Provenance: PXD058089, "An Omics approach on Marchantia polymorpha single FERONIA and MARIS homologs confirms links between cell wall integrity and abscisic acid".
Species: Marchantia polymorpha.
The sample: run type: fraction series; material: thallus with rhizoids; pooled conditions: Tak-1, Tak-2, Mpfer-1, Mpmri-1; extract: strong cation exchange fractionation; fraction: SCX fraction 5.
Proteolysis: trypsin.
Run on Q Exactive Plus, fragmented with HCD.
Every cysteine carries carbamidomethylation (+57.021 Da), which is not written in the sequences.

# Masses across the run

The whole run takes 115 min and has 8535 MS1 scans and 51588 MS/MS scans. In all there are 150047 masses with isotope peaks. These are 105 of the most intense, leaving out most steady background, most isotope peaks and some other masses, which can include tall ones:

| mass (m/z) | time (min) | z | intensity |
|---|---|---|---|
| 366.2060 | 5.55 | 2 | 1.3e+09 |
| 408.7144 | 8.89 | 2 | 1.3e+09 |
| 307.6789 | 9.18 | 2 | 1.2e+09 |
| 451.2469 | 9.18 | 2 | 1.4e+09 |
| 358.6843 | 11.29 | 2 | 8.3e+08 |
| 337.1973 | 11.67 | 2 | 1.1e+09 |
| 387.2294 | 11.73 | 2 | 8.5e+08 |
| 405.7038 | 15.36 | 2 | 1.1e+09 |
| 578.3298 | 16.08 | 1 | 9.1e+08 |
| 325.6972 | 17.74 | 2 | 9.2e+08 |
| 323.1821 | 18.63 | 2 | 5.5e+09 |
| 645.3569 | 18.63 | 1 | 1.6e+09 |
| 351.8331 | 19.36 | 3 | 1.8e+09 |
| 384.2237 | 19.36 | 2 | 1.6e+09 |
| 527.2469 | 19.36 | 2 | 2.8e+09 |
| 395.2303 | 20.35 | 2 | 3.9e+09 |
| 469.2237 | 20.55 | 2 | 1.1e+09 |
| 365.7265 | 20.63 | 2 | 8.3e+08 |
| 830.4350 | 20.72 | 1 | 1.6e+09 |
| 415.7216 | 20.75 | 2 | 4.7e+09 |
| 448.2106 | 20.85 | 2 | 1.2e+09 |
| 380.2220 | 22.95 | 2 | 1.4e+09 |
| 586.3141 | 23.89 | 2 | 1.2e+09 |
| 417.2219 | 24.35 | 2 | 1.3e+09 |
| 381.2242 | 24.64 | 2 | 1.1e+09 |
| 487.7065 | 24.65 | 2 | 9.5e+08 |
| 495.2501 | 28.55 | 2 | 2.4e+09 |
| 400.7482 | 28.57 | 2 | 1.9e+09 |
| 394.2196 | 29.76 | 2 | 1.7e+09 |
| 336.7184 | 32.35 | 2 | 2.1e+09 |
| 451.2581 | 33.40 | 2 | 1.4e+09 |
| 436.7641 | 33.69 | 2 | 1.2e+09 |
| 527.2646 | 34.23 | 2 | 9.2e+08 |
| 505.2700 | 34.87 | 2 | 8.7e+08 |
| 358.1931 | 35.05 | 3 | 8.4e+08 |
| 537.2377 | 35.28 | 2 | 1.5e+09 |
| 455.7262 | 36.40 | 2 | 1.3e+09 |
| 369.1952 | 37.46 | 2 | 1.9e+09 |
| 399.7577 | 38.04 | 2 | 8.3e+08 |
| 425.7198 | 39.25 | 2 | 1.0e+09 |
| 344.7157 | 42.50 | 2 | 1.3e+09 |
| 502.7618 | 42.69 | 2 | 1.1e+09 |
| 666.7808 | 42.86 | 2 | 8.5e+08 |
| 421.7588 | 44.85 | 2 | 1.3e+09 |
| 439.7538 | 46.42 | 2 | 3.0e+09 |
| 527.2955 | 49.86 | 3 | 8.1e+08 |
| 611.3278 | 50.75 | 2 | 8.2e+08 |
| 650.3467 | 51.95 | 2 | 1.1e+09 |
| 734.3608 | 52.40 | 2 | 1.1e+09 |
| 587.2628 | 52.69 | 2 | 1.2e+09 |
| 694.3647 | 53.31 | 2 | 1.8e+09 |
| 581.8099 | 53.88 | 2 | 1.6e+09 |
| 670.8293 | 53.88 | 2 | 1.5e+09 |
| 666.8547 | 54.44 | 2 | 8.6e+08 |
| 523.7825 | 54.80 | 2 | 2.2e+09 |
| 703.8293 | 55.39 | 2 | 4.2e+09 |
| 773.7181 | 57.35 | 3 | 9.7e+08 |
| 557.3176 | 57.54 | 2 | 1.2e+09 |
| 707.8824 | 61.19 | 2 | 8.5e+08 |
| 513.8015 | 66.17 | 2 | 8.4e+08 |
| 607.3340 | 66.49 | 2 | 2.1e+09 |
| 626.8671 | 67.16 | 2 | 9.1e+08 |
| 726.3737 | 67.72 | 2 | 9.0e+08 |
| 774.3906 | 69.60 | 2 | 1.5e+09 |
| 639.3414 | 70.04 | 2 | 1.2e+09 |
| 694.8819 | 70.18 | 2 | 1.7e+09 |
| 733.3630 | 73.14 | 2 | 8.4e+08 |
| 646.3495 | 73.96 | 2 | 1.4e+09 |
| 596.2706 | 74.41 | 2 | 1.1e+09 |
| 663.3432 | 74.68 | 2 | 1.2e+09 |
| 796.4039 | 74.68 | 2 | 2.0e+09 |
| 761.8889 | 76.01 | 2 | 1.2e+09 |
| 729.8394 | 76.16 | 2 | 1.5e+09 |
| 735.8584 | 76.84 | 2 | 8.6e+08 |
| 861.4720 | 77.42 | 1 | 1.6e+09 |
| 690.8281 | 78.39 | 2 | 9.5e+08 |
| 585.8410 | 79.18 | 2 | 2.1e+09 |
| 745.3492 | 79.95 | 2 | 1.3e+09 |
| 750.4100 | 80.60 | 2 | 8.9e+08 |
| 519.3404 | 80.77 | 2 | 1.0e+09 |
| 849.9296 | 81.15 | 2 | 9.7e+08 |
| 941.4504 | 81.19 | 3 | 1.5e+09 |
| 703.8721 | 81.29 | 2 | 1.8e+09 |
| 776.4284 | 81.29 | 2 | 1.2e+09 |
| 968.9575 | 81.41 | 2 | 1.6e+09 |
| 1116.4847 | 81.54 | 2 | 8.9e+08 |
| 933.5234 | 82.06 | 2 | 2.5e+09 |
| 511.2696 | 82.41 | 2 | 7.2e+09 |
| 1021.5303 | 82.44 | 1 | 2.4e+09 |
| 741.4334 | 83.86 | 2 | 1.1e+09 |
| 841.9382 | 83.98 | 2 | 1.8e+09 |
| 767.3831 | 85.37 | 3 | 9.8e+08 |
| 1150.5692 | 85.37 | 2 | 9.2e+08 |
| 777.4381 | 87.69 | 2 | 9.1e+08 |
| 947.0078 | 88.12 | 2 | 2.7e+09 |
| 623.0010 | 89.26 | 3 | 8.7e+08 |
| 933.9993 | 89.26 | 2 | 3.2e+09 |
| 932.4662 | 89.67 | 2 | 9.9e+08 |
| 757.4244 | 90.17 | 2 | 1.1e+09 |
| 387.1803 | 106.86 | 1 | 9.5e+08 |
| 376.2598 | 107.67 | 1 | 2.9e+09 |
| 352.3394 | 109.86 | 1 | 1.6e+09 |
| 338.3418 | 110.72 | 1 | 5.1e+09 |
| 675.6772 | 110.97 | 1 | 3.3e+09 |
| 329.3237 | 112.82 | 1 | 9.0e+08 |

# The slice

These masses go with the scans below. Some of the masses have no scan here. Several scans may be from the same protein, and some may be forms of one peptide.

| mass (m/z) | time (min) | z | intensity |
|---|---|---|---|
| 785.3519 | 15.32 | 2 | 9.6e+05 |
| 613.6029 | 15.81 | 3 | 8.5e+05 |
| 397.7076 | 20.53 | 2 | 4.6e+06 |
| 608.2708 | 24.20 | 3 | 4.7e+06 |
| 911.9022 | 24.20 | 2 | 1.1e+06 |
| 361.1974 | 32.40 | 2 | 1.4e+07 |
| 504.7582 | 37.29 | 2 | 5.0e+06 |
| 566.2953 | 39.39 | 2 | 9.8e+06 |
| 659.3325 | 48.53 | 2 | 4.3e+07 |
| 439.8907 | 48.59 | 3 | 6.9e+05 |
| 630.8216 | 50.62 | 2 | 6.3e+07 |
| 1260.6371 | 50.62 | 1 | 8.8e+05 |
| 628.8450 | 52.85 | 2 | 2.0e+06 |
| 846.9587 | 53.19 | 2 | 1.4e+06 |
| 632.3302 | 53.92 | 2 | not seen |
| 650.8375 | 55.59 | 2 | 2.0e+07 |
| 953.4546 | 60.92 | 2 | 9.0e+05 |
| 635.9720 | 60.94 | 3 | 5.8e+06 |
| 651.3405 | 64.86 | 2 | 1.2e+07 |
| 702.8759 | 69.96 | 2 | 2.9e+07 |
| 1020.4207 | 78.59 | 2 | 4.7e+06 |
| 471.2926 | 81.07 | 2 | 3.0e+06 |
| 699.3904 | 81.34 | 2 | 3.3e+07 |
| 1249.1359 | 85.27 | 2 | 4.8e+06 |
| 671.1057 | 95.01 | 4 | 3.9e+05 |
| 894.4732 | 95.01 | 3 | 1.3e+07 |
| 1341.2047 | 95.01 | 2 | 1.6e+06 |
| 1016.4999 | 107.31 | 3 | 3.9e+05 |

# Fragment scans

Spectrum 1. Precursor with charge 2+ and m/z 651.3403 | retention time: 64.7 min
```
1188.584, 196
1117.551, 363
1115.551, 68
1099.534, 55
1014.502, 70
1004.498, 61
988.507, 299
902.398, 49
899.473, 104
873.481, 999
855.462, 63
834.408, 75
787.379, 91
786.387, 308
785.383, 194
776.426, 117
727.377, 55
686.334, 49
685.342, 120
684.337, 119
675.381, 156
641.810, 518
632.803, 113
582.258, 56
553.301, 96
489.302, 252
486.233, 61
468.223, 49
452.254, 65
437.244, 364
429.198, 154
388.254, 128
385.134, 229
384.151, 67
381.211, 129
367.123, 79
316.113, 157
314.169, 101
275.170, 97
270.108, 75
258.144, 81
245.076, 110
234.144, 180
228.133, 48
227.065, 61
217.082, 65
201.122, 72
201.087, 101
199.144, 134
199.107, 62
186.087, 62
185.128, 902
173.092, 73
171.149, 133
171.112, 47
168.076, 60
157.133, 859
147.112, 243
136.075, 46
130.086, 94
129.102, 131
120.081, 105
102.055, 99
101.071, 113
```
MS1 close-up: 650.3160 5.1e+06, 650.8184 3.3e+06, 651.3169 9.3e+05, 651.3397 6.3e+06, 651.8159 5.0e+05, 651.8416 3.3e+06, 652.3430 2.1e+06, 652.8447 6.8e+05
Candidate: LAEDPTWTLQK - 0.99
Source protein: CAP-Gly domain-containing protein (AXG93_4907s1000, A0A176WIE8)
Marked peaks:
- imm. Q, 101.071
- imm. E, 102.055
- y1-H2O, 129.102
- y1-NH3, 130.086
- y1, 147.112
- a2, 157.133
- PT-CO internal, 171.112
- AE-CO internal, 173.092
- b2, 185.128
- PT internal, 199.107
- AE internal, 201.087
- ED-CO internal, 217.082
- ED-H2O internal, 227.065
- ED internal, 245.076
- y2-NH3, 258.144
- y2, 275.170
- b3, 314.169
- AED internal, 316.113
- y3, 388.254
- b4, 429.198
- y7^2, 437.244
- PTWT internal, 486.233
- y4, 489.302
- y5, 675.381
- PTWTLQ internal, 727.377
- y6, 776.426
- y7-H2O, 855.462
- y7, 873.481
- y8, 988.507
- y9-H2O, 1099.534
- y9, 1117.551
- y10, 1188.584
Probable second peptide in the scan: QGTDLTMTAFSK (2+, m/z 650.32): b2 186.087, y2 234.144, y3 381.211, y5 553.301, y6 684.337, y7 785.383

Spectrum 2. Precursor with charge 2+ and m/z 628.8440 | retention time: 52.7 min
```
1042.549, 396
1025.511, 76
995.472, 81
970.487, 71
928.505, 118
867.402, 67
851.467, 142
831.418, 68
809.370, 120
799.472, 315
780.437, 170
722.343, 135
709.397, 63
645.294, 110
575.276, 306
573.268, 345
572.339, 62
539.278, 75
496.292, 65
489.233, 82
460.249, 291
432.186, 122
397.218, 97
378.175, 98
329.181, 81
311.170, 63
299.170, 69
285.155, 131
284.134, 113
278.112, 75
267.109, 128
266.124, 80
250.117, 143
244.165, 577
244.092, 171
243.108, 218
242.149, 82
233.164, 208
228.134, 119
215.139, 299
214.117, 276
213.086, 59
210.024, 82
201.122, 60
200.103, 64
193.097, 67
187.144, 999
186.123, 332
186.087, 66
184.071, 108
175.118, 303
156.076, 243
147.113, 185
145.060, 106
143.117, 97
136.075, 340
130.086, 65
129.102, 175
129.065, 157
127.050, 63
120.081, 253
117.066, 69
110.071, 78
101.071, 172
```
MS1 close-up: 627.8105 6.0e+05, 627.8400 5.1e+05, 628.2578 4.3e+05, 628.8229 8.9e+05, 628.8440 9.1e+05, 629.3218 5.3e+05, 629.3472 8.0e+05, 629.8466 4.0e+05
Candidate: TLNEGGIQSIPK - 0.99
Source protein: Electron transfer flavoprotein-ubiquinone oxidoreductase (AXG93_2167s1300, A0A176W472)
Marked peaks:
- imm. Q, 101.071
- y1-H2O, 129.102
- y1-NH3, 130.086
- y1, 147.113
- a2, 187.144
- b2, 215.139
- GGI internal, 228.134
- EGG internal, 244.092
- y2, 244.165
- GIQ internal, 299.170
- b3-H2O, 311.170
- b3, 329.181
- y5, 572.339
- y8, 799.472
- y9, 928.505
- y10, 1042.549

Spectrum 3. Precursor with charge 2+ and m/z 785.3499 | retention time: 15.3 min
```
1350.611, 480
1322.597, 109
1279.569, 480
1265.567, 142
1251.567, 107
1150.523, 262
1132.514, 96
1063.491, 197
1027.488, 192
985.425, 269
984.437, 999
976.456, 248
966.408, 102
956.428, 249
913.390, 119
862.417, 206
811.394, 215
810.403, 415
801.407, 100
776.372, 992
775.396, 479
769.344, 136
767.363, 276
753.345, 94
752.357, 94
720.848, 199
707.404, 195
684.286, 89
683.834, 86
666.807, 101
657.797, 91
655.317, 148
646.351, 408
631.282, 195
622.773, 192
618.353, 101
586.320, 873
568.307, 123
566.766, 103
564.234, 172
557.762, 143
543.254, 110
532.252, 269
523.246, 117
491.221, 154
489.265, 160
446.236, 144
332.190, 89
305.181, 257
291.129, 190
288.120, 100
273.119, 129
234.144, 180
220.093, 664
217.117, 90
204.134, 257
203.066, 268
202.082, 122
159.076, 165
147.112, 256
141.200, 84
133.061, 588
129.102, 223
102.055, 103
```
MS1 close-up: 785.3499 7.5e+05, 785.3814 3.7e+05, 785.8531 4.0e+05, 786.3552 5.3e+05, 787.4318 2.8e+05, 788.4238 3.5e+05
Candidate: RTTSSIESNSSEASN - 0.99
Source protein: 5'-deoxynucleotidase (Mp_6g02550, A0AAF6BMT5)
Marked peaks:
- imm. E, 102.055
- y1, 133.061
- y2-H2O, 202.082
- y2-NH3, 203.066
- y2, 220.093
- y3-H2O, 273.119
- SEA internal, 288.120
- y3, 291.129
- b4, 446.236
- b10-H2O^2, 523.246
- b10^2, 532.252
- b11-H2O^2, 566.766
- a6, 618.353
- b12-H2O^2, 631.282
- b6, 646.351
- b13-H2O^2, 666.807
- b7, 775.396
- b8, 862.417
- b9, 976.456
- b10, 1063.491
- b11-H2O, 1132.514
- b11, 1150.523
- b12, 1279.569
- b13, 1350.611
Probable second peptide in the scan: EREQPEGSAPPSTGK (2+, m/z 785.38): y1 147.112, y2 204.134, y3 305.181, y5 489.265, b4 543.254, y6 586.320, b6 769.344, y9 801.407, b9 984.437, b12 1265.567

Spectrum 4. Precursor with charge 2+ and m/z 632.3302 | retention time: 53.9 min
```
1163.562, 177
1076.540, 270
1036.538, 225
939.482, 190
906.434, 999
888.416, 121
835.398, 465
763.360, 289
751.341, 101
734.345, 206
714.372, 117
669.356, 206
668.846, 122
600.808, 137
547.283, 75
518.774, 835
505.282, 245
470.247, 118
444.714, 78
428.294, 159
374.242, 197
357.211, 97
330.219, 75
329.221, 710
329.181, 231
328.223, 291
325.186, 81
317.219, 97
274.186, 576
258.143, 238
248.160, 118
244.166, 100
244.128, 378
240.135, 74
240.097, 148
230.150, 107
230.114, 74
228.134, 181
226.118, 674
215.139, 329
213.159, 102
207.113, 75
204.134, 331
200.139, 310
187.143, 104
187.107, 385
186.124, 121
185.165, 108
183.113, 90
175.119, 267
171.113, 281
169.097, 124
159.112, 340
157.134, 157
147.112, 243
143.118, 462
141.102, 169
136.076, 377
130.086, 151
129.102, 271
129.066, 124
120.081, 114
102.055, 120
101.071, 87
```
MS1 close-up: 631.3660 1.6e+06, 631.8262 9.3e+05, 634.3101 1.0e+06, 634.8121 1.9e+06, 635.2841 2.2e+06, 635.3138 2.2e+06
Candidate: VSGIATNDMGIGK as its M+1 isotope - 0.90
Source protein: Electron transfer flavoprotein-ubiquinone oxidoreductase (AXG93_2167s1300, A0A176W472)
Marked peaks:
- y1-H2O, 129.102
- y1-NH3, 130.086
- y1, 147.112
- a2, 159.112
- b2-H2O, 169.097
- y2-H2O, 186.124
- b2, 187.107
- y2, 204.134
- b3-H2O, 226.118
- GIG internal, 228.134
- SGI-H2O internal, 240.135
- b3, 244.128
- SGI internal, 258.143
- y3, 317.219
- SGIA internal, 329.181
- a4, 329.221
- b4, 357.211
- y4, 374.242
- y9-H2O^2, 444.714
- y5, 505.282
- y7, 734.345
- y8, 835.398
- y9-H2O, 888.416
- y9, 906.434
- y11, 1076.540
- y12, 1163.562

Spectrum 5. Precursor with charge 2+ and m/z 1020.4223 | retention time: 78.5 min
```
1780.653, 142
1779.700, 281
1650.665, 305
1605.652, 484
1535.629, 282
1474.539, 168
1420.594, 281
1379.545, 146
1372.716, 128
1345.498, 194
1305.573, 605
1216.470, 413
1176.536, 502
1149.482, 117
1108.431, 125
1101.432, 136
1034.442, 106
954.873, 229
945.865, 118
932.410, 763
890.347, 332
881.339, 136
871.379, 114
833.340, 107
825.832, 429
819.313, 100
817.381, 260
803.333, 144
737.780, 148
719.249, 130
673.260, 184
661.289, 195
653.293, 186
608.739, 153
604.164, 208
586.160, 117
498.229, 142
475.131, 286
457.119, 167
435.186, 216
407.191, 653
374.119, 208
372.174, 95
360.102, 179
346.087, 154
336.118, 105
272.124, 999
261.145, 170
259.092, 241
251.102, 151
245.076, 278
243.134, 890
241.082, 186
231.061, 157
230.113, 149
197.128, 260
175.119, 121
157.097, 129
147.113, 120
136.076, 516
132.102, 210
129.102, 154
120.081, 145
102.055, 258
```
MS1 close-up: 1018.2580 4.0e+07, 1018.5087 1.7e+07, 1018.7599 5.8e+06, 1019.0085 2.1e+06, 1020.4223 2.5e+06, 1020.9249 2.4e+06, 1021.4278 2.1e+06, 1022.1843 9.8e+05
Candidate: VGDYPERDPFEDDDEEI - 0.99
Source protein: CAP-Gly domain-containing protein (AXG93_4907s1000, A0A176WIE8)
Marked peaks:
- imm. E, 102.055
- imm. F, 120.081
- a2, 129.102
- y1, 132.102
- imm. Y, 136.076
- b2, 157.097
- DD internal, 231.061
- EE-H2O internal, 241.082
- y2-H2O, 243.134
- ED internal, 245.076
- EE internal, 259.092
- y2, 261.145
- b3, 272.124
- GDY internal, 336.118
- DDD internal, 346.087
- EDD internal, 360.102
- y3-H2O, 372.174
- DEE internal, 374.119
- a4, 407.191
- b4, 435.186
- EDDD internal, 475.131
- PERD internal, 498.229
- b11^2, 653.293
- b6, 661.289
- PFEDDD internal, 719.249
- y13^2, 803.333
- b7, 817.381
- b14^2, 825.832
- b15-H2O^2, 881.339
- b15^2, 890.347
- b8, 932.410
- b16-H2O^2, 945.865
- b16^2, 954.873
- y9, 1108.431
- b10, 1176.536
- b11, 1305.573
- y11, 1379.545
- b12, 1420.594
- b13, 1535.629
- y13, 1605.652
- b14, 1650.665
- b15, 1779.700

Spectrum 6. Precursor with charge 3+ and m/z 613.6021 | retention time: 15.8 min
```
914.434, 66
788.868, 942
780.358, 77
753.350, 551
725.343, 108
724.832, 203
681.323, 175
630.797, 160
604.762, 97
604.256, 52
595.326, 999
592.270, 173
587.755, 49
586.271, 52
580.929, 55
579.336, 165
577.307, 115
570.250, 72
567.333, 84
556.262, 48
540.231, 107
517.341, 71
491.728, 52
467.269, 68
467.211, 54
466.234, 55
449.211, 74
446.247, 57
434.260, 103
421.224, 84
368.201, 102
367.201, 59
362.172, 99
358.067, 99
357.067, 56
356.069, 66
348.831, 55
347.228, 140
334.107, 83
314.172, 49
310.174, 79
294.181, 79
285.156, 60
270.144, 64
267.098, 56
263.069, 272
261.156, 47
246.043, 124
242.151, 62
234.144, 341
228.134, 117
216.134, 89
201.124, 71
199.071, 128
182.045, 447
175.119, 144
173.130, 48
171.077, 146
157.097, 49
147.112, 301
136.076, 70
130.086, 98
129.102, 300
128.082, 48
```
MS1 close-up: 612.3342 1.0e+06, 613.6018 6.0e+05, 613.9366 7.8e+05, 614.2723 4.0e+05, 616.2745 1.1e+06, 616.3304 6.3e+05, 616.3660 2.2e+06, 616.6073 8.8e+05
Candidate: DM(ox)AGSTSNQPVSSDRDR - 0.99
Source protein: non-specific serine/threonine protein kinase (AXG93_1962s1450, A0A176WDH3)
Marked peaks:
- y1, 175.119
- b2-CH4SO, 199.071
- b2, 263.069
- b3, 334.107
- y3, 446.247
- y8^2, 466.234
- parent-CH4SO^3, 592.270
- y11^2, 630.797
- y12^2, 681.323
- y14^2, 753.350
- y15-NH3^2, 780.358
- y15^2, 788.868
- y8-NH3, 914.434

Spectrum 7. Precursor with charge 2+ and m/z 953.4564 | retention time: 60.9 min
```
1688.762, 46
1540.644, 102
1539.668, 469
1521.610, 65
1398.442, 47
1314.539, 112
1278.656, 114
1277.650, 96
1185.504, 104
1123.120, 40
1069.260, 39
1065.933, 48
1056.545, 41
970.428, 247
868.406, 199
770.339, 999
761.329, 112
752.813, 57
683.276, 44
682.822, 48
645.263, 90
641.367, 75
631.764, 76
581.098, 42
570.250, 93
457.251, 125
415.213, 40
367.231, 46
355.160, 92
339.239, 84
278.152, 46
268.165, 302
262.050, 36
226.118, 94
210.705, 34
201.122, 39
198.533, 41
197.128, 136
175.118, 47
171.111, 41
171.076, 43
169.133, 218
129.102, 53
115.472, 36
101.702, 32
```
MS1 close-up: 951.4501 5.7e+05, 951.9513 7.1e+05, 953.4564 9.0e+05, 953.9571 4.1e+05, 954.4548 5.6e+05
Candidate: GLPVPQESQPIDDDHMK - 0.99
Source protein: CAP-Gly domain-containing protein (AXG93_4907s1000, A0A176WIE8)
Marked peaks:
- y1-H2O, 129.102
- PV-CO internal, 169.133
- b2, 171.111
- PV internal, 197.128
- PQ internal, 226.118
- b3, 268.165
- y2, 278.152
- a4, 339.239
- PQE internal, 355.160
- b4, 367.231
- y3, 415.213
- PQESQ internal, 570.250
- y5, 645.263
- y13-H2O^2, 761.329
- y13^2, 770.339
- y15^2, 868.406
- y8, 970.428
- y10, 1185.504
- y11, 1314.539
- y13, 1539.668

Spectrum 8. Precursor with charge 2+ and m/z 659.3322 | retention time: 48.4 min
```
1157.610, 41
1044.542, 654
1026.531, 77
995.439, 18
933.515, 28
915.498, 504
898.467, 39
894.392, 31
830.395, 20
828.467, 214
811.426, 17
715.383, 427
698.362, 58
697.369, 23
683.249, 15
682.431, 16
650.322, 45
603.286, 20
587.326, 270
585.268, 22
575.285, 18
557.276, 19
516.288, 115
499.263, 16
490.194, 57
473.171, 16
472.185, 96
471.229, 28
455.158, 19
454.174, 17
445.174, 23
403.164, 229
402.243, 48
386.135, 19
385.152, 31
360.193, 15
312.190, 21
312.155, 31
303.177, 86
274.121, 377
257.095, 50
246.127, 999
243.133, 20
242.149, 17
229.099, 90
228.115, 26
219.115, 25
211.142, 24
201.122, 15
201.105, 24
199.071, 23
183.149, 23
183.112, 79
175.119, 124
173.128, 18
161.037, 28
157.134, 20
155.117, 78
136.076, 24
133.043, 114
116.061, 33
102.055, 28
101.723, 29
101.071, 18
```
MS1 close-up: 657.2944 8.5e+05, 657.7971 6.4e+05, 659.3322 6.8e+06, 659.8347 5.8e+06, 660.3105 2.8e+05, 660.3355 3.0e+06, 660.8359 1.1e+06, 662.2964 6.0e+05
Candidate: CLESLQANVQR - 0.99
Source protein: 60S ribosomal protein L13 (AXG93_891s1000, A0A176VM06)
Marked peaks:
- imm. Q, 101.071
- imm. E, 102.055
- a1, 133.043
- SL-CO internal, 173.128
- y1, 175.119
- SL-H2O internal, 183.112
- SL internal, 201.122
- LQ internal, 242.149
- LE internal, 243.133
- a2, 246.127
- b2, 274.121
- y2, 303.177
- b3-H2O, 385.152
- y3, 402.243
- b3, 403.164
- b4-H2O, 472.185
- b4, 490.194
- y4-NH3, 499.263
- y4, 516.288
- a5, 575.285
- b5-H2O, 585.268
- y5, 587.326
- b5, 603.286
- parent-H2O^2, 650.322
- y6-NH3, 698.362
- y6, 715.383
- y7, 828.467
- y8-NH3, 898.467
- y8, 915.498
- y9-H2O, 1026.531
- y9, 1044.542

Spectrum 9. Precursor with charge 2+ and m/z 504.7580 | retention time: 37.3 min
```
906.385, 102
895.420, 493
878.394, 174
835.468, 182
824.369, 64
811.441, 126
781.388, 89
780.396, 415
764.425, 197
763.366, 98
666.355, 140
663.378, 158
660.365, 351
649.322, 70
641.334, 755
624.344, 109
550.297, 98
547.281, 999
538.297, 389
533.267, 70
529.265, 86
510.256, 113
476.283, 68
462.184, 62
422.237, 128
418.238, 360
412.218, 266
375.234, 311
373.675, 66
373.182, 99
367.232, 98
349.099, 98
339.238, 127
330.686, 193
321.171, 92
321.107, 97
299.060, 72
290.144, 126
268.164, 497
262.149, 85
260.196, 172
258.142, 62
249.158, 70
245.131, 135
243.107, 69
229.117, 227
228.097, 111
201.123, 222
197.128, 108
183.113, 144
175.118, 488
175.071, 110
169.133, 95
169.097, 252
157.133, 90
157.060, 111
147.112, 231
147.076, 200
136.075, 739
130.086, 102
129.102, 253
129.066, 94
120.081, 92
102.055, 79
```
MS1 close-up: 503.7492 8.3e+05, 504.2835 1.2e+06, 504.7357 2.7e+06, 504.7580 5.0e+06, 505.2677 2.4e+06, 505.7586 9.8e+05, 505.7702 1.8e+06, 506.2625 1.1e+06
Candidate: LDNQYSLR - 0.99
Source protein: non-specific serine/threonine protein kinase (AXG93_1962s1450, A0A176WDH3)
Marked peaks:
- imm. Y, 136.075
- y1, 175.118
- a2, 201.123
- b2, 229.117
- y3, 375.234
- y4, 538.297
- y5-NH3, 649.322
- y5, 666.355
- y6-NH3, 763.366
- y6, 780.396
- y7-NH3, 878.394
- y7, 895.420
Probable second peptide in the scan: SSATIQFQK (2+, m/z 505.27): y1 147.112, b2 175.071, y3 422.237, y4 550.297, y5 663.378, y6 764.425, y7 835.468

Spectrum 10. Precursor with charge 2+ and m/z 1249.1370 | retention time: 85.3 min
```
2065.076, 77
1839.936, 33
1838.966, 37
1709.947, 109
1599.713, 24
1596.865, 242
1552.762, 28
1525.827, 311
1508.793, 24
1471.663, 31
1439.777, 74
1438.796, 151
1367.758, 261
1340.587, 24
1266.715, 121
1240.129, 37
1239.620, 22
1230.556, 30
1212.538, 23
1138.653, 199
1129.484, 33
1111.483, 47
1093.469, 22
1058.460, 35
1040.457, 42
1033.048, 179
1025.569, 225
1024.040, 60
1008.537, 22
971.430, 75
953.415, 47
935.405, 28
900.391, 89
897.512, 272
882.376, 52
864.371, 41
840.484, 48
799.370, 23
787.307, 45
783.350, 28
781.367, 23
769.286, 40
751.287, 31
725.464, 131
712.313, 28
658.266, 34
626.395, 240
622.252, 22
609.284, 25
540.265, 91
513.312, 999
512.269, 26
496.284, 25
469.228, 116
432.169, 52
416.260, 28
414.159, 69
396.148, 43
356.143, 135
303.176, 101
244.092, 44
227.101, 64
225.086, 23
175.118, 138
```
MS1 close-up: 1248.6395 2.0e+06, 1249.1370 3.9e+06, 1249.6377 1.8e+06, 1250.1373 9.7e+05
Candidate: AGDSTPEELASATQLQGDVLPIQR as its M+1 isotope - 0.99
Source protein: a variant or close relative of 60S ribosomal protein L13 (AXG93_891s1000, A0A176VM06)
Marked peaks:
- y1, 175.118
- PE internal, 227.101
- b3, 244.092
- y2, 303.176
- PEE internal, 356.143
- b5-H2O, 414.159
- y3, 416.260
- b5, 432.169
- PEEL internal, 469.228
- y4-NH3, 496.284
- y4, 513.312
- PEELA internal, 540.265
- y5, 626.395
- b7, 658.266
- y6, 725.464
- b8, 787.307
- y7, 840.484
- b9-H2O, 882.376
- y8, 897.512
- b9, 900.391
- b10-H2O, 953.415
- b10, 971.430
- y9-NH3, 1008.537
- y19-H2O^2, 1024.040
- y9, 1025.569
- y19^2, 1033.048
- b11-H2O, 1040.457
- b11, 1058.460
- b12-H2O, 1111.483
- y10, 1138.653
- b13-H2O, 1212.538
- parent-H2O^2, 1239.620
- parent-H2O^2+i, 1240.129
- y11, 1266.715
- b14-H2O, 1340.587
- y12, 1367.758
- y13, 1438.796
- y14-NH3, 1508.793
- y14, 1525.827
- y15, 1596.865
- y16, 1709.947
- y19, 2065.076

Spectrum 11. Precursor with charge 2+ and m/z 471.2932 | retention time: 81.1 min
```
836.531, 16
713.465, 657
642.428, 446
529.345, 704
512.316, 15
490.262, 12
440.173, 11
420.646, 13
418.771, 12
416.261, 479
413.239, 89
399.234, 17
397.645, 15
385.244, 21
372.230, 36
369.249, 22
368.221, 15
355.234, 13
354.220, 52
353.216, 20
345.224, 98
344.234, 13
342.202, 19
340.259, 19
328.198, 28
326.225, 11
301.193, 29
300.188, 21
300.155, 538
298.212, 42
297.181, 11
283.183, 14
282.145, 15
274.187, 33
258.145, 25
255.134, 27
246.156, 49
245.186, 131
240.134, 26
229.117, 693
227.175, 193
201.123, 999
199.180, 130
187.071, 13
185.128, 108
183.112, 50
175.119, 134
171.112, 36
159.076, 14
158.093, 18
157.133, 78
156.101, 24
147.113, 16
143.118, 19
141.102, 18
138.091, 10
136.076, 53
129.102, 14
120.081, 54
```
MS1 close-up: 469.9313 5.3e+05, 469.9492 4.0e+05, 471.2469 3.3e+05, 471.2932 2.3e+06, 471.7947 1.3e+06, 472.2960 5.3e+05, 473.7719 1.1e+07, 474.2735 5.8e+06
Candidate: DLALLAVAR - 0.99
Source protein: UBA domain-containing protein (Mp_4g20960, A0AAF6BC59)
Marked peaks:
- AV-CO internal, 143.118
- LA-CO internal, 157.133
- y1-NH3, 158.093
- AV internal, 171.112
- y1, 175.119
- LA internal, 185.128
- LL-CO internal, 199.180
- a2, 201.123
- LL internal, 227.175
- b2, 229.117
- y2, 246.156
- b3-H2O, 282.145
- LAL internal, 298.212
- b3, 300.155
- y3-NH3, 328.198
- y3, 345.224
- LAVA internal, 355.234
- ALLA internal, 369.249
- a4, 385.244
- y4-NH3, 399.234
- b4, 413.239
- y4, 416.261
- y5-NH3, 512.316
- y5, 529.345
- y6, 642.428
- y7, 713.465

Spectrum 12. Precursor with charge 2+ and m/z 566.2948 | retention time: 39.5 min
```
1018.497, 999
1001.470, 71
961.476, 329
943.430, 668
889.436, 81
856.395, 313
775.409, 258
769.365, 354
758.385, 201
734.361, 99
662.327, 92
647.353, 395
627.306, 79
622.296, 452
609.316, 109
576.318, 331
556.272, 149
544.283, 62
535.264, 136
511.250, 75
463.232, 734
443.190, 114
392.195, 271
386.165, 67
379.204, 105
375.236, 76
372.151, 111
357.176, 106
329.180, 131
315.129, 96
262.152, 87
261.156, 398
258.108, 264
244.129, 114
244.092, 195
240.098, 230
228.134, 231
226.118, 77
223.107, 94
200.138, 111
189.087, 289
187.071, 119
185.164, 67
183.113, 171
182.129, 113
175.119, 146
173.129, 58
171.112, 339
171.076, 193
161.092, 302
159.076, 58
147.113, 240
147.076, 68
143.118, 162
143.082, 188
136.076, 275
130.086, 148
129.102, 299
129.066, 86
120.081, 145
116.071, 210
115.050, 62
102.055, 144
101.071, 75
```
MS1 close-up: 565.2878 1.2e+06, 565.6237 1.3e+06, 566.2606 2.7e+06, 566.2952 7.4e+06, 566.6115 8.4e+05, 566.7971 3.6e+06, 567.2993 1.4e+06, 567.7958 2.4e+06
Candidate: IGGEQAIAMNK - 0.99
Source protein: UBA domain-containing protein (Mp_4g20960, A0AAF6BC59)
Marked peaks:
- imm. Q, 101.071
- imm. E, 102.055
- GG internal, 115.050
- y1-H2O, 129.102
- y1-NH3, 130.086
- a2, 143.118
- y1, 147.113
- GE-CO internal, 159.076
- b2, 171.112
- GE internal, 187.071
- a3, 200.138
- b3, 228.134
- EQ-H2O internal, 240.098
- GGE internal, 244.092
- y2-NH3, 244.129
- EQ internal, 258.108
- y2, 261.156
- GEQ internal, 315.129
- a4, 329.180
- b4, 357.176
- GGEQ internal, 372.151
- GEQA internal, 386.165
- y3, 392.195
- y4, 463.232
- b6, 556.272
- y5, 576.318
- y6, 647.353
- y7-NH3, 758.385
- y7, 775.409
- y9, 961.476
- y10-NH3, 1001.470
- y10, 1018.497

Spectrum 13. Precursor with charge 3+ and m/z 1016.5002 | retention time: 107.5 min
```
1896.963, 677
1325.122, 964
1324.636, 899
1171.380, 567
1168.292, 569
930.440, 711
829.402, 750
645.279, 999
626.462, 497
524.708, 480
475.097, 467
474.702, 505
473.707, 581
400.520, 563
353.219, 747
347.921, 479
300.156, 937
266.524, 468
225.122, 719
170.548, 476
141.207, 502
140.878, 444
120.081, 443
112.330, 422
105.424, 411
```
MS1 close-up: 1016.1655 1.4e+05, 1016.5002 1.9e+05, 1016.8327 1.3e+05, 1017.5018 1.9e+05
Candidate: unknown

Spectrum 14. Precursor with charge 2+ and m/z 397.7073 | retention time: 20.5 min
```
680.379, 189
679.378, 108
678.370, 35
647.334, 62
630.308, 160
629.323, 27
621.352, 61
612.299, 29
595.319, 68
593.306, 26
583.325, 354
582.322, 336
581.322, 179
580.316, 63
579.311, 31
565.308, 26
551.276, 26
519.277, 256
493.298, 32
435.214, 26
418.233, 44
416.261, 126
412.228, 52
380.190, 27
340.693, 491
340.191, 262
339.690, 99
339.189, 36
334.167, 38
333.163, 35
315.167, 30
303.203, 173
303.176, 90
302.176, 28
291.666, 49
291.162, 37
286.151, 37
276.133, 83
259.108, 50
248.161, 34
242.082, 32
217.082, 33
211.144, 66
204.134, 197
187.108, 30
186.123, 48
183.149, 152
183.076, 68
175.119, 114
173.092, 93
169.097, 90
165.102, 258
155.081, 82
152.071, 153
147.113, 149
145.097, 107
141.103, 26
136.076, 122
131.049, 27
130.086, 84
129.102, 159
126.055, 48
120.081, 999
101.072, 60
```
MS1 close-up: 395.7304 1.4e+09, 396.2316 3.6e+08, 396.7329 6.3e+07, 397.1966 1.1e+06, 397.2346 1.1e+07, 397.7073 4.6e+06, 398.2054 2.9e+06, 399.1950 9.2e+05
Candidate: FQTDVGK - 0.99
Source protein: 5'-deoxynucleotidase (Mp_6g02550, A0AAF6BMT5)
Marked peaks:
- imm. Q, 101.072
- imm. F, 120.081
- y1-H2O, 129.102
- y1-NH3, 130.086
- y1, 147.113
- y2-H2O, 186.123
- y2-NH3, 187.108
- y2, 204.134
- b2-NH3, 259.108
- b2, 276.133
- y3, 303.203
- y6-H2O^2, 315.167
- y4, 418.233
- y5, 519.277
- y6-H2O, 629.323
- y6-NH3, 630.308
- y6, 647.334

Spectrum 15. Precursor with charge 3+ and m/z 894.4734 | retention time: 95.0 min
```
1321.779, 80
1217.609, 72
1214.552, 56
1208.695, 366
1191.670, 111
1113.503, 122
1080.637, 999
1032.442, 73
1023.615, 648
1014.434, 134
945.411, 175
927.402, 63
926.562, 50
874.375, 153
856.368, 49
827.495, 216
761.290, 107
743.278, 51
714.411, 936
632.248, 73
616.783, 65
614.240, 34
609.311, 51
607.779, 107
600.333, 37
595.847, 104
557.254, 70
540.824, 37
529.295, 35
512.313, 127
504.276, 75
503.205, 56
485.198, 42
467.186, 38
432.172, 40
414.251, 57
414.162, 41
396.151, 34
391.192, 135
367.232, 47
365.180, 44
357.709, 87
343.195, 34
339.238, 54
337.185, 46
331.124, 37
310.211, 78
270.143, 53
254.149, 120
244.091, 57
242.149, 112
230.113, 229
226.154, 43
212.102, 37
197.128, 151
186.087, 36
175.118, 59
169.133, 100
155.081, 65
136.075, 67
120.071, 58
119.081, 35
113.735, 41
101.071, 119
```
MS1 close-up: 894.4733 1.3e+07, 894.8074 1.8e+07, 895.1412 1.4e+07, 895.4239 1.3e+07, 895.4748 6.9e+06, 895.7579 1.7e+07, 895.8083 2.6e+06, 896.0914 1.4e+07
Candidate: AGDSTAEELASVTQLQGPVLPIISER - 0.99
Source protein: 60S ribosomal protein L13 (AXG93_891s1000, A0A176VM06)
Marked peaks:
- a2, 101.071
- GP internal, 155.081
- PV-CO internal, 169.133
- y1, 175.118
- QG internal, 186.087
- PV internal, 197.128
- TQ-H2O internal, 212.102
- TQ internal, 230.113
- QL internal, 242.149
- b3, 244.091
- GPV internal, 254.149
- PVL internal, 310.211
- b4, 331.124
- TQL internal, 343.195
- y6^2, 357.709
- GPVL internal, 367.232
- y3, 391.192
- b5-H2O, 414.162
- y7^2, 414.251
- b5, 432.172
- b6-H2O, 485.198
- b6, 503.205
- y4, 504.276
- y9^2, 512.313
- y10^2, 540.824
- y11-H2O^2, 595.847
- y5-NH3, 600.333
- b7-H2O, 614.240
- b7, 632.248
- y6, 714.411
- b8-H2O, 743.278
- b8, 761.290
- y7, 827.495
- b9-H2O, 856.368
- b9, 874.375
- y8, 926.562
- b10-H2O, 927.402
- b10, 945.411
- b11-H2O, 1014.434
- y9, 1023.615
- b11, 1032.442
- y10, 1080.637
- b12-H2O, 1113.503
- y11-NH3, 1191.670
- y11, 1208.695
- b13-H2O, 1214.552
- y12, 1321.779

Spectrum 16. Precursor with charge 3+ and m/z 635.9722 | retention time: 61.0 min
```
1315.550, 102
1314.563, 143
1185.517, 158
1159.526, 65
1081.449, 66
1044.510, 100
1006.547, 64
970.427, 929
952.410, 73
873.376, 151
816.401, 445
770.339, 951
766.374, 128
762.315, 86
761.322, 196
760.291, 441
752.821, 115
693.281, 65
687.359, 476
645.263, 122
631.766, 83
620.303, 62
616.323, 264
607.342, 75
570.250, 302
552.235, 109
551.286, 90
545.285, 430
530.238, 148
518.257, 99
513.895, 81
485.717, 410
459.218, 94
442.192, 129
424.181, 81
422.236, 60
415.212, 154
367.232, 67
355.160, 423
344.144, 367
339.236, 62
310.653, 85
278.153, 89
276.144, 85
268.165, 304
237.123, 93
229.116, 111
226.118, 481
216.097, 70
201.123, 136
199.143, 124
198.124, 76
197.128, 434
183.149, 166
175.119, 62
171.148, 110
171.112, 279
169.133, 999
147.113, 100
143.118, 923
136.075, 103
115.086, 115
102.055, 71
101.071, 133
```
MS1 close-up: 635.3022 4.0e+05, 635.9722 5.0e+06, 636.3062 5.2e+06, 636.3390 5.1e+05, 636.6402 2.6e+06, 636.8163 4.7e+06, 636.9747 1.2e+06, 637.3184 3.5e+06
The same neutral mass as scan 7, in a different charge state and at about the same time. The peaks in common include scan 7's b4, y2, y3, y5, y8, y10, y11 and y13^2.
Candidate: GLPVPQESQPIDDDHMK - 0.99
Source protein: CAP-Gly domain-containing protein (AXG93_4907s1000, A0A176WIE8)
Marked peaks:
- imm. Q, 101.071
- imm. E, 102.055
- a2, 143.118
- y1, 147.113
- PV-CO internal, 169.133
- b2, 171.112
- PV internal, 197.128
- PQ-CO internal, 198.124
- SQ internal, 216.097
- PQ internal, 226.118
- b3, 268.165
- y2, 278.153
- a4, 339.236
- PQE internal, 355.160
- b4, 367.232
- y3, 415.212
- PVPQ internal, 422.236
- PQES internal, 442.192
- y8^2, 485.717
- y4, 530.238
- PQESQ internal, 570.250
- y5, 645.263
- PIDDDH internal, 693.281
- y6, 760.291
- y13^2, 770.339
- y7, 873.376
- y8-H2O, 952.410
- y8, 970.427
- y9-NH3, 1081.449
- y10, 1185.517
- y11, 1314.563
Probable second peptide in the scan: LDDLEAAPAAMR (2+, m/z 636.82): y1 175.119, b2 229.116, b3 344.144, y5 545.285, y6 616.323, y7 687.359, y8 816.401, y10 1044.510

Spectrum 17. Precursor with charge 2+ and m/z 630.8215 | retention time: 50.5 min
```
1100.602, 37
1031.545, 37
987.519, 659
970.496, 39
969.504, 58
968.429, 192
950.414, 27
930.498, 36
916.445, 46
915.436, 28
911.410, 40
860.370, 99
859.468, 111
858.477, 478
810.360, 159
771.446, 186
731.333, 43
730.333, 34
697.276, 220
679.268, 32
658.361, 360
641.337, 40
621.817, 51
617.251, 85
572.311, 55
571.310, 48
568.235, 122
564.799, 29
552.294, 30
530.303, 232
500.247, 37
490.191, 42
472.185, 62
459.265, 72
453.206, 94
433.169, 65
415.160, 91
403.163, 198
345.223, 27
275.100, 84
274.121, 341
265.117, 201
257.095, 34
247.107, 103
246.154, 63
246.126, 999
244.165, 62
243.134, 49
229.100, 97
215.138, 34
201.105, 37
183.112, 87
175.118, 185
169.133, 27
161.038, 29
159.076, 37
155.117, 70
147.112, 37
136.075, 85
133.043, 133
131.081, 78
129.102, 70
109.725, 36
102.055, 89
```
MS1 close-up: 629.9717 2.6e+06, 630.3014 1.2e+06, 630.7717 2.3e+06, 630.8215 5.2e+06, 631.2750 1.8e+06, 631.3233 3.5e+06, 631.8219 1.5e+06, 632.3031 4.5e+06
Candidate: CLESLQANVAR - 0.99
Source protein: a variant or close relative of 60S ribosomal protein L13 (AXG93_891s1000, A0A176VM06)
Marked peaks:
- imm. E, 102.055
- a1, 133.043
- y1, 175.118
- LE-CO internal, 215.138
- LE internal, 243.134
- a2, 246.126
- y2, 246.154
- b2, 274.121
- y3, 345.223
- b3, 403.163
- y4, 459.265
- b4-H2O, 472.185
- b4, 490.191
- y5, 530.303
- parent-H2O^2, 621.817
- y6-NH3, 641.337
- y6, 658.361
- b6, 731.333
- y7, 771.446
- y8, 858.477
- y9-H2O, 969.504
- y9-NH3, 970.496
- y9, 987.519
- y10, 1100.602

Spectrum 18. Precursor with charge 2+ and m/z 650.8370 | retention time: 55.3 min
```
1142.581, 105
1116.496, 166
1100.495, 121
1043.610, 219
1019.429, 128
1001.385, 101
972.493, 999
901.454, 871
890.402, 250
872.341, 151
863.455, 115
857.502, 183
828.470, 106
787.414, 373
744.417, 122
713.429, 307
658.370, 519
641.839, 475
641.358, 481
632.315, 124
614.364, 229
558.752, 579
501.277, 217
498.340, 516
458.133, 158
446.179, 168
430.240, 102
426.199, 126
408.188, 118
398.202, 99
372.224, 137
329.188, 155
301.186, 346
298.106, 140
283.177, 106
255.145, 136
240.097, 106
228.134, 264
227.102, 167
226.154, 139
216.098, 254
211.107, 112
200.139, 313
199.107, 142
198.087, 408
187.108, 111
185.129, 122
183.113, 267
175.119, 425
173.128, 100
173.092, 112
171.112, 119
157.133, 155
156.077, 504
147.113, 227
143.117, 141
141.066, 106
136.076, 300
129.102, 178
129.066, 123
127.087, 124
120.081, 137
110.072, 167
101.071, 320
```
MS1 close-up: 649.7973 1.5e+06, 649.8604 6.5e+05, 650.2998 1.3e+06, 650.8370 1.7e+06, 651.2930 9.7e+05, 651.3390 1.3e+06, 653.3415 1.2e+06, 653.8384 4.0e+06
Candidate: QGCEIVIATPGR - 0.99
Source protein: DEAD-box ATP-dependent RNA helicase 21 (AXG93_3040s1300, A0A176W1J4)
Marked peaks:
- a1, 101.071
- y1, 175.119
- y4, 430.240
- b4-NH3, 458.133
- y5, 501.277
- y6, 614.364
- y7, 713.429

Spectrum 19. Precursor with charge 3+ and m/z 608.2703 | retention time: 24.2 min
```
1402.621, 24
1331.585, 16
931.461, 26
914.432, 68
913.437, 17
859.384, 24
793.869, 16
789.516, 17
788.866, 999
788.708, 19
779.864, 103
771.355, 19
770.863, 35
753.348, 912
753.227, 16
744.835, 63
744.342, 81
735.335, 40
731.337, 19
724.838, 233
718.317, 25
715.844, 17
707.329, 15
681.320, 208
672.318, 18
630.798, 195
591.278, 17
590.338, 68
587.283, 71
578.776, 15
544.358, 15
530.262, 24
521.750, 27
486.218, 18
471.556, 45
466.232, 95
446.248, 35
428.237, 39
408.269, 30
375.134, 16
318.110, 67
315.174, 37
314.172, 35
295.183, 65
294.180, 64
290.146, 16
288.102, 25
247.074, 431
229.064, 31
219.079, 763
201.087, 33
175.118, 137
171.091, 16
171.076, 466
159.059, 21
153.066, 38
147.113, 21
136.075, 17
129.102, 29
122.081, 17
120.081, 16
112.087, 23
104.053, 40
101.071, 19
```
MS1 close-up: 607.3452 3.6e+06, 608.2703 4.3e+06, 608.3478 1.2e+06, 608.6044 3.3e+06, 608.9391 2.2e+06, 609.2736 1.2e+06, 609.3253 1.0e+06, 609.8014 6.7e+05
Relative to scan 6, this peptide measures about 16.00 Da lighter. The peaks in common include that scan's y1, y3, y8^2, y11^2, y12^2, y14^2 and y15^2. Moved by the same mass: that scan's b2 to 247.074, b3 to 318.110.
Candidate: DMAGSTSNQPVSSDRDR - 0.99
Source protein: non-specific serine/threonine protein kinase (AXG93_1962s1450, A0A176WDH3)
Marked peaks:
- imm. Q, 101.071
- imm. M, 104.053
- imm. R-NH3, 112.087
- y1, 175.118
- a2, 219.079
- b2-H2O, 229.064
- b2, 247.074
- y2, 290.146
- b3, 318.110
- b4, 375.134
- y3-H2O, 428.237
- y3, 446.248
- y8^2, 466.232
- PVSSD internal, 486.218
- y9-NH3^2, 521.750
- y9^2, 530.262
- y10^2, 587.283
- y11^2, 630.798
- y12-H2O^2, 672.318
- y12^2, 681.320
- y13^2, 724.838
- y6, 735.335
- y14-H2O^2, 744.342
- y14-NH3^2, 744.835
- y14^2, 753.348
- y15-H2O^2, 779.864
- y15^2, 788.866
- y8-NH3, 914.432
- y8, 931.461

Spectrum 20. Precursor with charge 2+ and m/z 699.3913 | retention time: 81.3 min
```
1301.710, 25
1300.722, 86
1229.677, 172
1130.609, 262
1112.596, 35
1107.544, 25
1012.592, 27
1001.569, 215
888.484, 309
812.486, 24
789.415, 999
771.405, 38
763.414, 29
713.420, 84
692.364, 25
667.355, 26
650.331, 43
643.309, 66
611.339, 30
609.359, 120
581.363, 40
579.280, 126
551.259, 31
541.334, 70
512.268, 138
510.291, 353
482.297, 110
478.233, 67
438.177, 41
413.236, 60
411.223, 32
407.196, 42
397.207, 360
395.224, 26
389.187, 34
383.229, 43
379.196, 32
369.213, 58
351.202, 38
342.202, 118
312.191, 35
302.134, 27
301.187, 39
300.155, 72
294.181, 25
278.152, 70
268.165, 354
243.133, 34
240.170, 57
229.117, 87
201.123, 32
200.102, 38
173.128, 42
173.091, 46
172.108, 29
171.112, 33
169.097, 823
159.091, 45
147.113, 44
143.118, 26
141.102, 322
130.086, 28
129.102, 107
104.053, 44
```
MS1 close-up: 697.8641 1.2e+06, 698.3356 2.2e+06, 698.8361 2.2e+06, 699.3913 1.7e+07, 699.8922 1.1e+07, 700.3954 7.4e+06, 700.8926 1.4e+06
Candidate: PAVELVPITAEMK - 0.99
Source protein: 60S ribosomal protein L13 (AXG93_891s1000, A0A176VM06)
Marked peaks:
- imm. M, 104.053
- y1-H2O, 129.102
- y1-NH3, 130.086
- a2, 141.102
- AV-CO internal, 143.118
- y1, 147.113
- b2, 169.097
- AV internal, 171.112
- TA internal, 173.091
- VE-CO internal, 201.123
- VE internal, 229.117
- a3, 240.170
- EL internal, 243.133
- b3, 268.165
- y2, 278.152
- PIT-H2O internal, 294.181
- AVE internal, 300.155
- TAE internal, 302.134
- PIT internal, 312.191
- VEL internal, 342.202
- a4, 369.213
- b4-H2O, 379.196
- PITA internal, 383.229
- y3-H2O, 389.187
- b4, 397.207
- y3, 407.196
- AVEL internal, 413.236
- y4, 478.233
- a5, 482.297
- b5, 510.291
- PITAE internal, 512.268
- y5, 579.280
- a6, 581.363
- b6, 609.359
- PITAEM internal, 643.309
- y6, 692.364
- y7-H2O, 771.405
- y7, 789.415
- y8, 888.484
- y9, 1001.569
- y10-H2O, 1112.596
- y10, 1130.609
- y11, 1229.677
- y12, 1300.722

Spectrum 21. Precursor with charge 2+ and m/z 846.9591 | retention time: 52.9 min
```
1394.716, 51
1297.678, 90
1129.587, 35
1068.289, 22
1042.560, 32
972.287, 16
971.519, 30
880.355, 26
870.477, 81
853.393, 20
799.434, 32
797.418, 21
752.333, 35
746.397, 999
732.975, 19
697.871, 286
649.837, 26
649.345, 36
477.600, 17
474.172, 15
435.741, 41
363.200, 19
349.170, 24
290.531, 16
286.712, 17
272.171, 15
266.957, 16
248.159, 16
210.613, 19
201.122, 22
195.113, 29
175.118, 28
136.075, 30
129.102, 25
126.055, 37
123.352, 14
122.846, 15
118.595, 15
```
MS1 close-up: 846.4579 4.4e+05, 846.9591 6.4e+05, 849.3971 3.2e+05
Candidate: VTPPPASATAGAASIQPR as its M+1 isotope - 0.99
Source protein: Uncharacterized protein (AXG93_1713s1070, A0A176VRK6)
Marked peaks:
- y1, 175.118
- PP internal, 195.113
- b2, 201.122
- y2, 272.171
- PPPA internal, 363.200
- y9^2, 435.741
- y14^2, 649.345
- y15^2, 697.871
- y16^2, 746.397
- y8, 799.434
- y9, 870.477
- y10, 971.519
- y11, 1042.560
- y12, 1129.587
- y14, 1297.678
- y15, 1394.716

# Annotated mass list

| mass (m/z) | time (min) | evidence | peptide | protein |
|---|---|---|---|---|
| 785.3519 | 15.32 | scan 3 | RTTSSIESNSSEASN | 5'-deoxynucleotidase (A0AAF6BMT5) |
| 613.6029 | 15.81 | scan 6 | DM(ox)AGSTSNQPVSSDRDR | non-specific serine/threonine protein kinase (A0A176WDH3) |
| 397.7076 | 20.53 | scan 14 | FQTDVGK | 5'-deoxynucleotidase (A0AAF6BMT5) |
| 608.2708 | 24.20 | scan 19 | DMAGSTSNQPVSSDRDR | non-specific serine/threonine protein kinase (A0A176WDH3) |
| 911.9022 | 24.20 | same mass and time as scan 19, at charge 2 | DMAGSTSNQPVSSDRDR | non-specific serine/threonine protein kinase (A0A176WDH3) |
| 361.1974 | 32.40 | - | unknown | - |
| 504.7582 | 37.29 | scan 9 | LDNQYSLR | non-specific serine/threonine protein kinase (A0A176WDH3) |
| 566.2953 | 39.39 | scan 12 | IGGEQAIAMNK | UBA domain-containing protein (A0AAF6BC59) |
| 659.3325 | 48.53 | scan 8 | CLESLQANVQR | 60S ribosomal protein L13 (A0A176VM06) |
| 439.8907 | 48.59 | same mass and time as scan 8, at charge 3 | CLESLQANVQR | 60S ribosomal protein L13 (A0A176VM06) |
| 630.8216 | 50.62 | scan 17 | CLESLQANVAR | a variant or close relative of 60S ribosomal protein L13 (A0A176VM06) |
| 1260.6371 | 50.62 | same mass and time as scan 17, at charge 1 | CLESLQANVAR | a variant or close relative of 60S ribosomal protein L13 (A0A176VM06) |
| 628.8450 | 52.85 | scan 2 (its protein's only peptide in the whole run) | TLNEGGIQSIPK | Electron transfer flavoprotein-ubiquinone oxidoreductase (A0A176W472) (rests on one peptide) |
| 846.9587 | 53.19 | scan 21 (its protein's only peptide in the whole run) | VTPPPASATAGAASIQPR as its M+1 isotope | Uncharacterized protein (A0A176VRK6) (rests on one peptide) |
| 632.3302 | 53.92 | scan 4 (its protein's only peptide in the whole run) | VSGIATNDMGIGK as its M+1 isotope | Electron transfer flavoprotein-ubiquinone oxidoreductase (A0A176W472) (rests on one peptide) |
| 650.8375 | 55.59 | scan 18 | QGCEIVIATPGR | DEAD-box ATP-dependent RNA helicase 21 (A0A176W1J4) |
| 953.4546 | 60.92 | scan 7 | GLPVPQESQPIDDDHMK | CAP-Gly domain-containing protein (A0A176WIE8) |
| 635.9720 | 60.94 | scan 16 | GLPVPQESQPIDDDHMK | CAP-Gly domain-containing protein (A0A176WIE8) |
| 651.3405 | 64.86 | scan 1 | LAEDPTWTLQK | CAP-Gly domain-containing protein (A0A176WIE8) |
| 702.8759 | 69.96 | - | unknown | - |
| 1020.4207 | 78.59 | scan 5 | VGDYPERDPFEDDDEEI | CAP-Gly domain-containing protein (A0A176WIE8) |
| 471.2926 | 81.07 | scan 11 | DLALLAVAR | UBA domain-containing protein (A0AAF6BC59) |
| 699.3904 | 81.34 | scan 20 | PAVELVPITAEMK | 60S ribosomal protein L13 (A0A176VM06) |
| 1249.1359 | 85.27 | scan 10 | AGDSTPEELASATQLQGDVLPIQR as its M+1 isotope | a variant or close relative of 60S ribosomal protein L13 (A0A176VM06) |
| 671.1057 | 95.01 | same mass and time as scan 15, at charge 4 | AGDSTAEELASVTQLQGPVLPIISER | 60S ribosomal protein L13 (A0A176VM06) |
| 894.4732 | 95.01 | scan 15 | AGDSTAEELASVTQLQGPVLPIISER | 60S ribosomal protein L13 (A0A176VM06) |
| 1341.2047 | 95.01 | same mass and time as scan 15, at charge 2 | AGDSTAEELASVTQLQGPVLPIISER | 60S ribosomal protein L13 (A0A176VM06) |
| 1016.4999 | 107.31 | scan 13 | unknown | - |

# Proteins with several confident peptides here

- Scans 1, 5, 7 and 16: 3 peptides of CAP-Gly domain-containing protein (AXG93_4907s1000, A0A176WIE8). These scans cover residues 168-178, 185-201 and 277-293 of its 293 residues.
- Scans 2 and 4: 2 peptides of Electron transfer flavoprotein-ubiquinone oxidoreductase (AXG93_2167s1300, A0A176W472). These scans cover residues 283-295 and 415-426 of its 621 residues.
- Scans 3 and 14: 2 peptides of 5'-deoxynucleotidase (Mp_6g02550, A0AAF6BMT5). These scans cover residues 259-265 and 275-289 of its 289 residues.
- Scans 6, 9 and 19: 2 peptides of non-specific serine/threonine protein kinase (AXG93_1962s1450, A0A176WDH3). These scans cover residues 338-345 and 383-399 of its 447 residues.
- Scans 8, 10, 15, 17 and 20: 5 peptides of 60S ribosomal protein L13 (AXG93_891s1000, A0A176VM06) or of its close relatives.
- Scans 11 and 12: 2 peptides of UBA domain-containing protein (Mp_4g20960, A0AAF6BC59). These scans cover residues 88-98 and 216-224 of its 562 residues.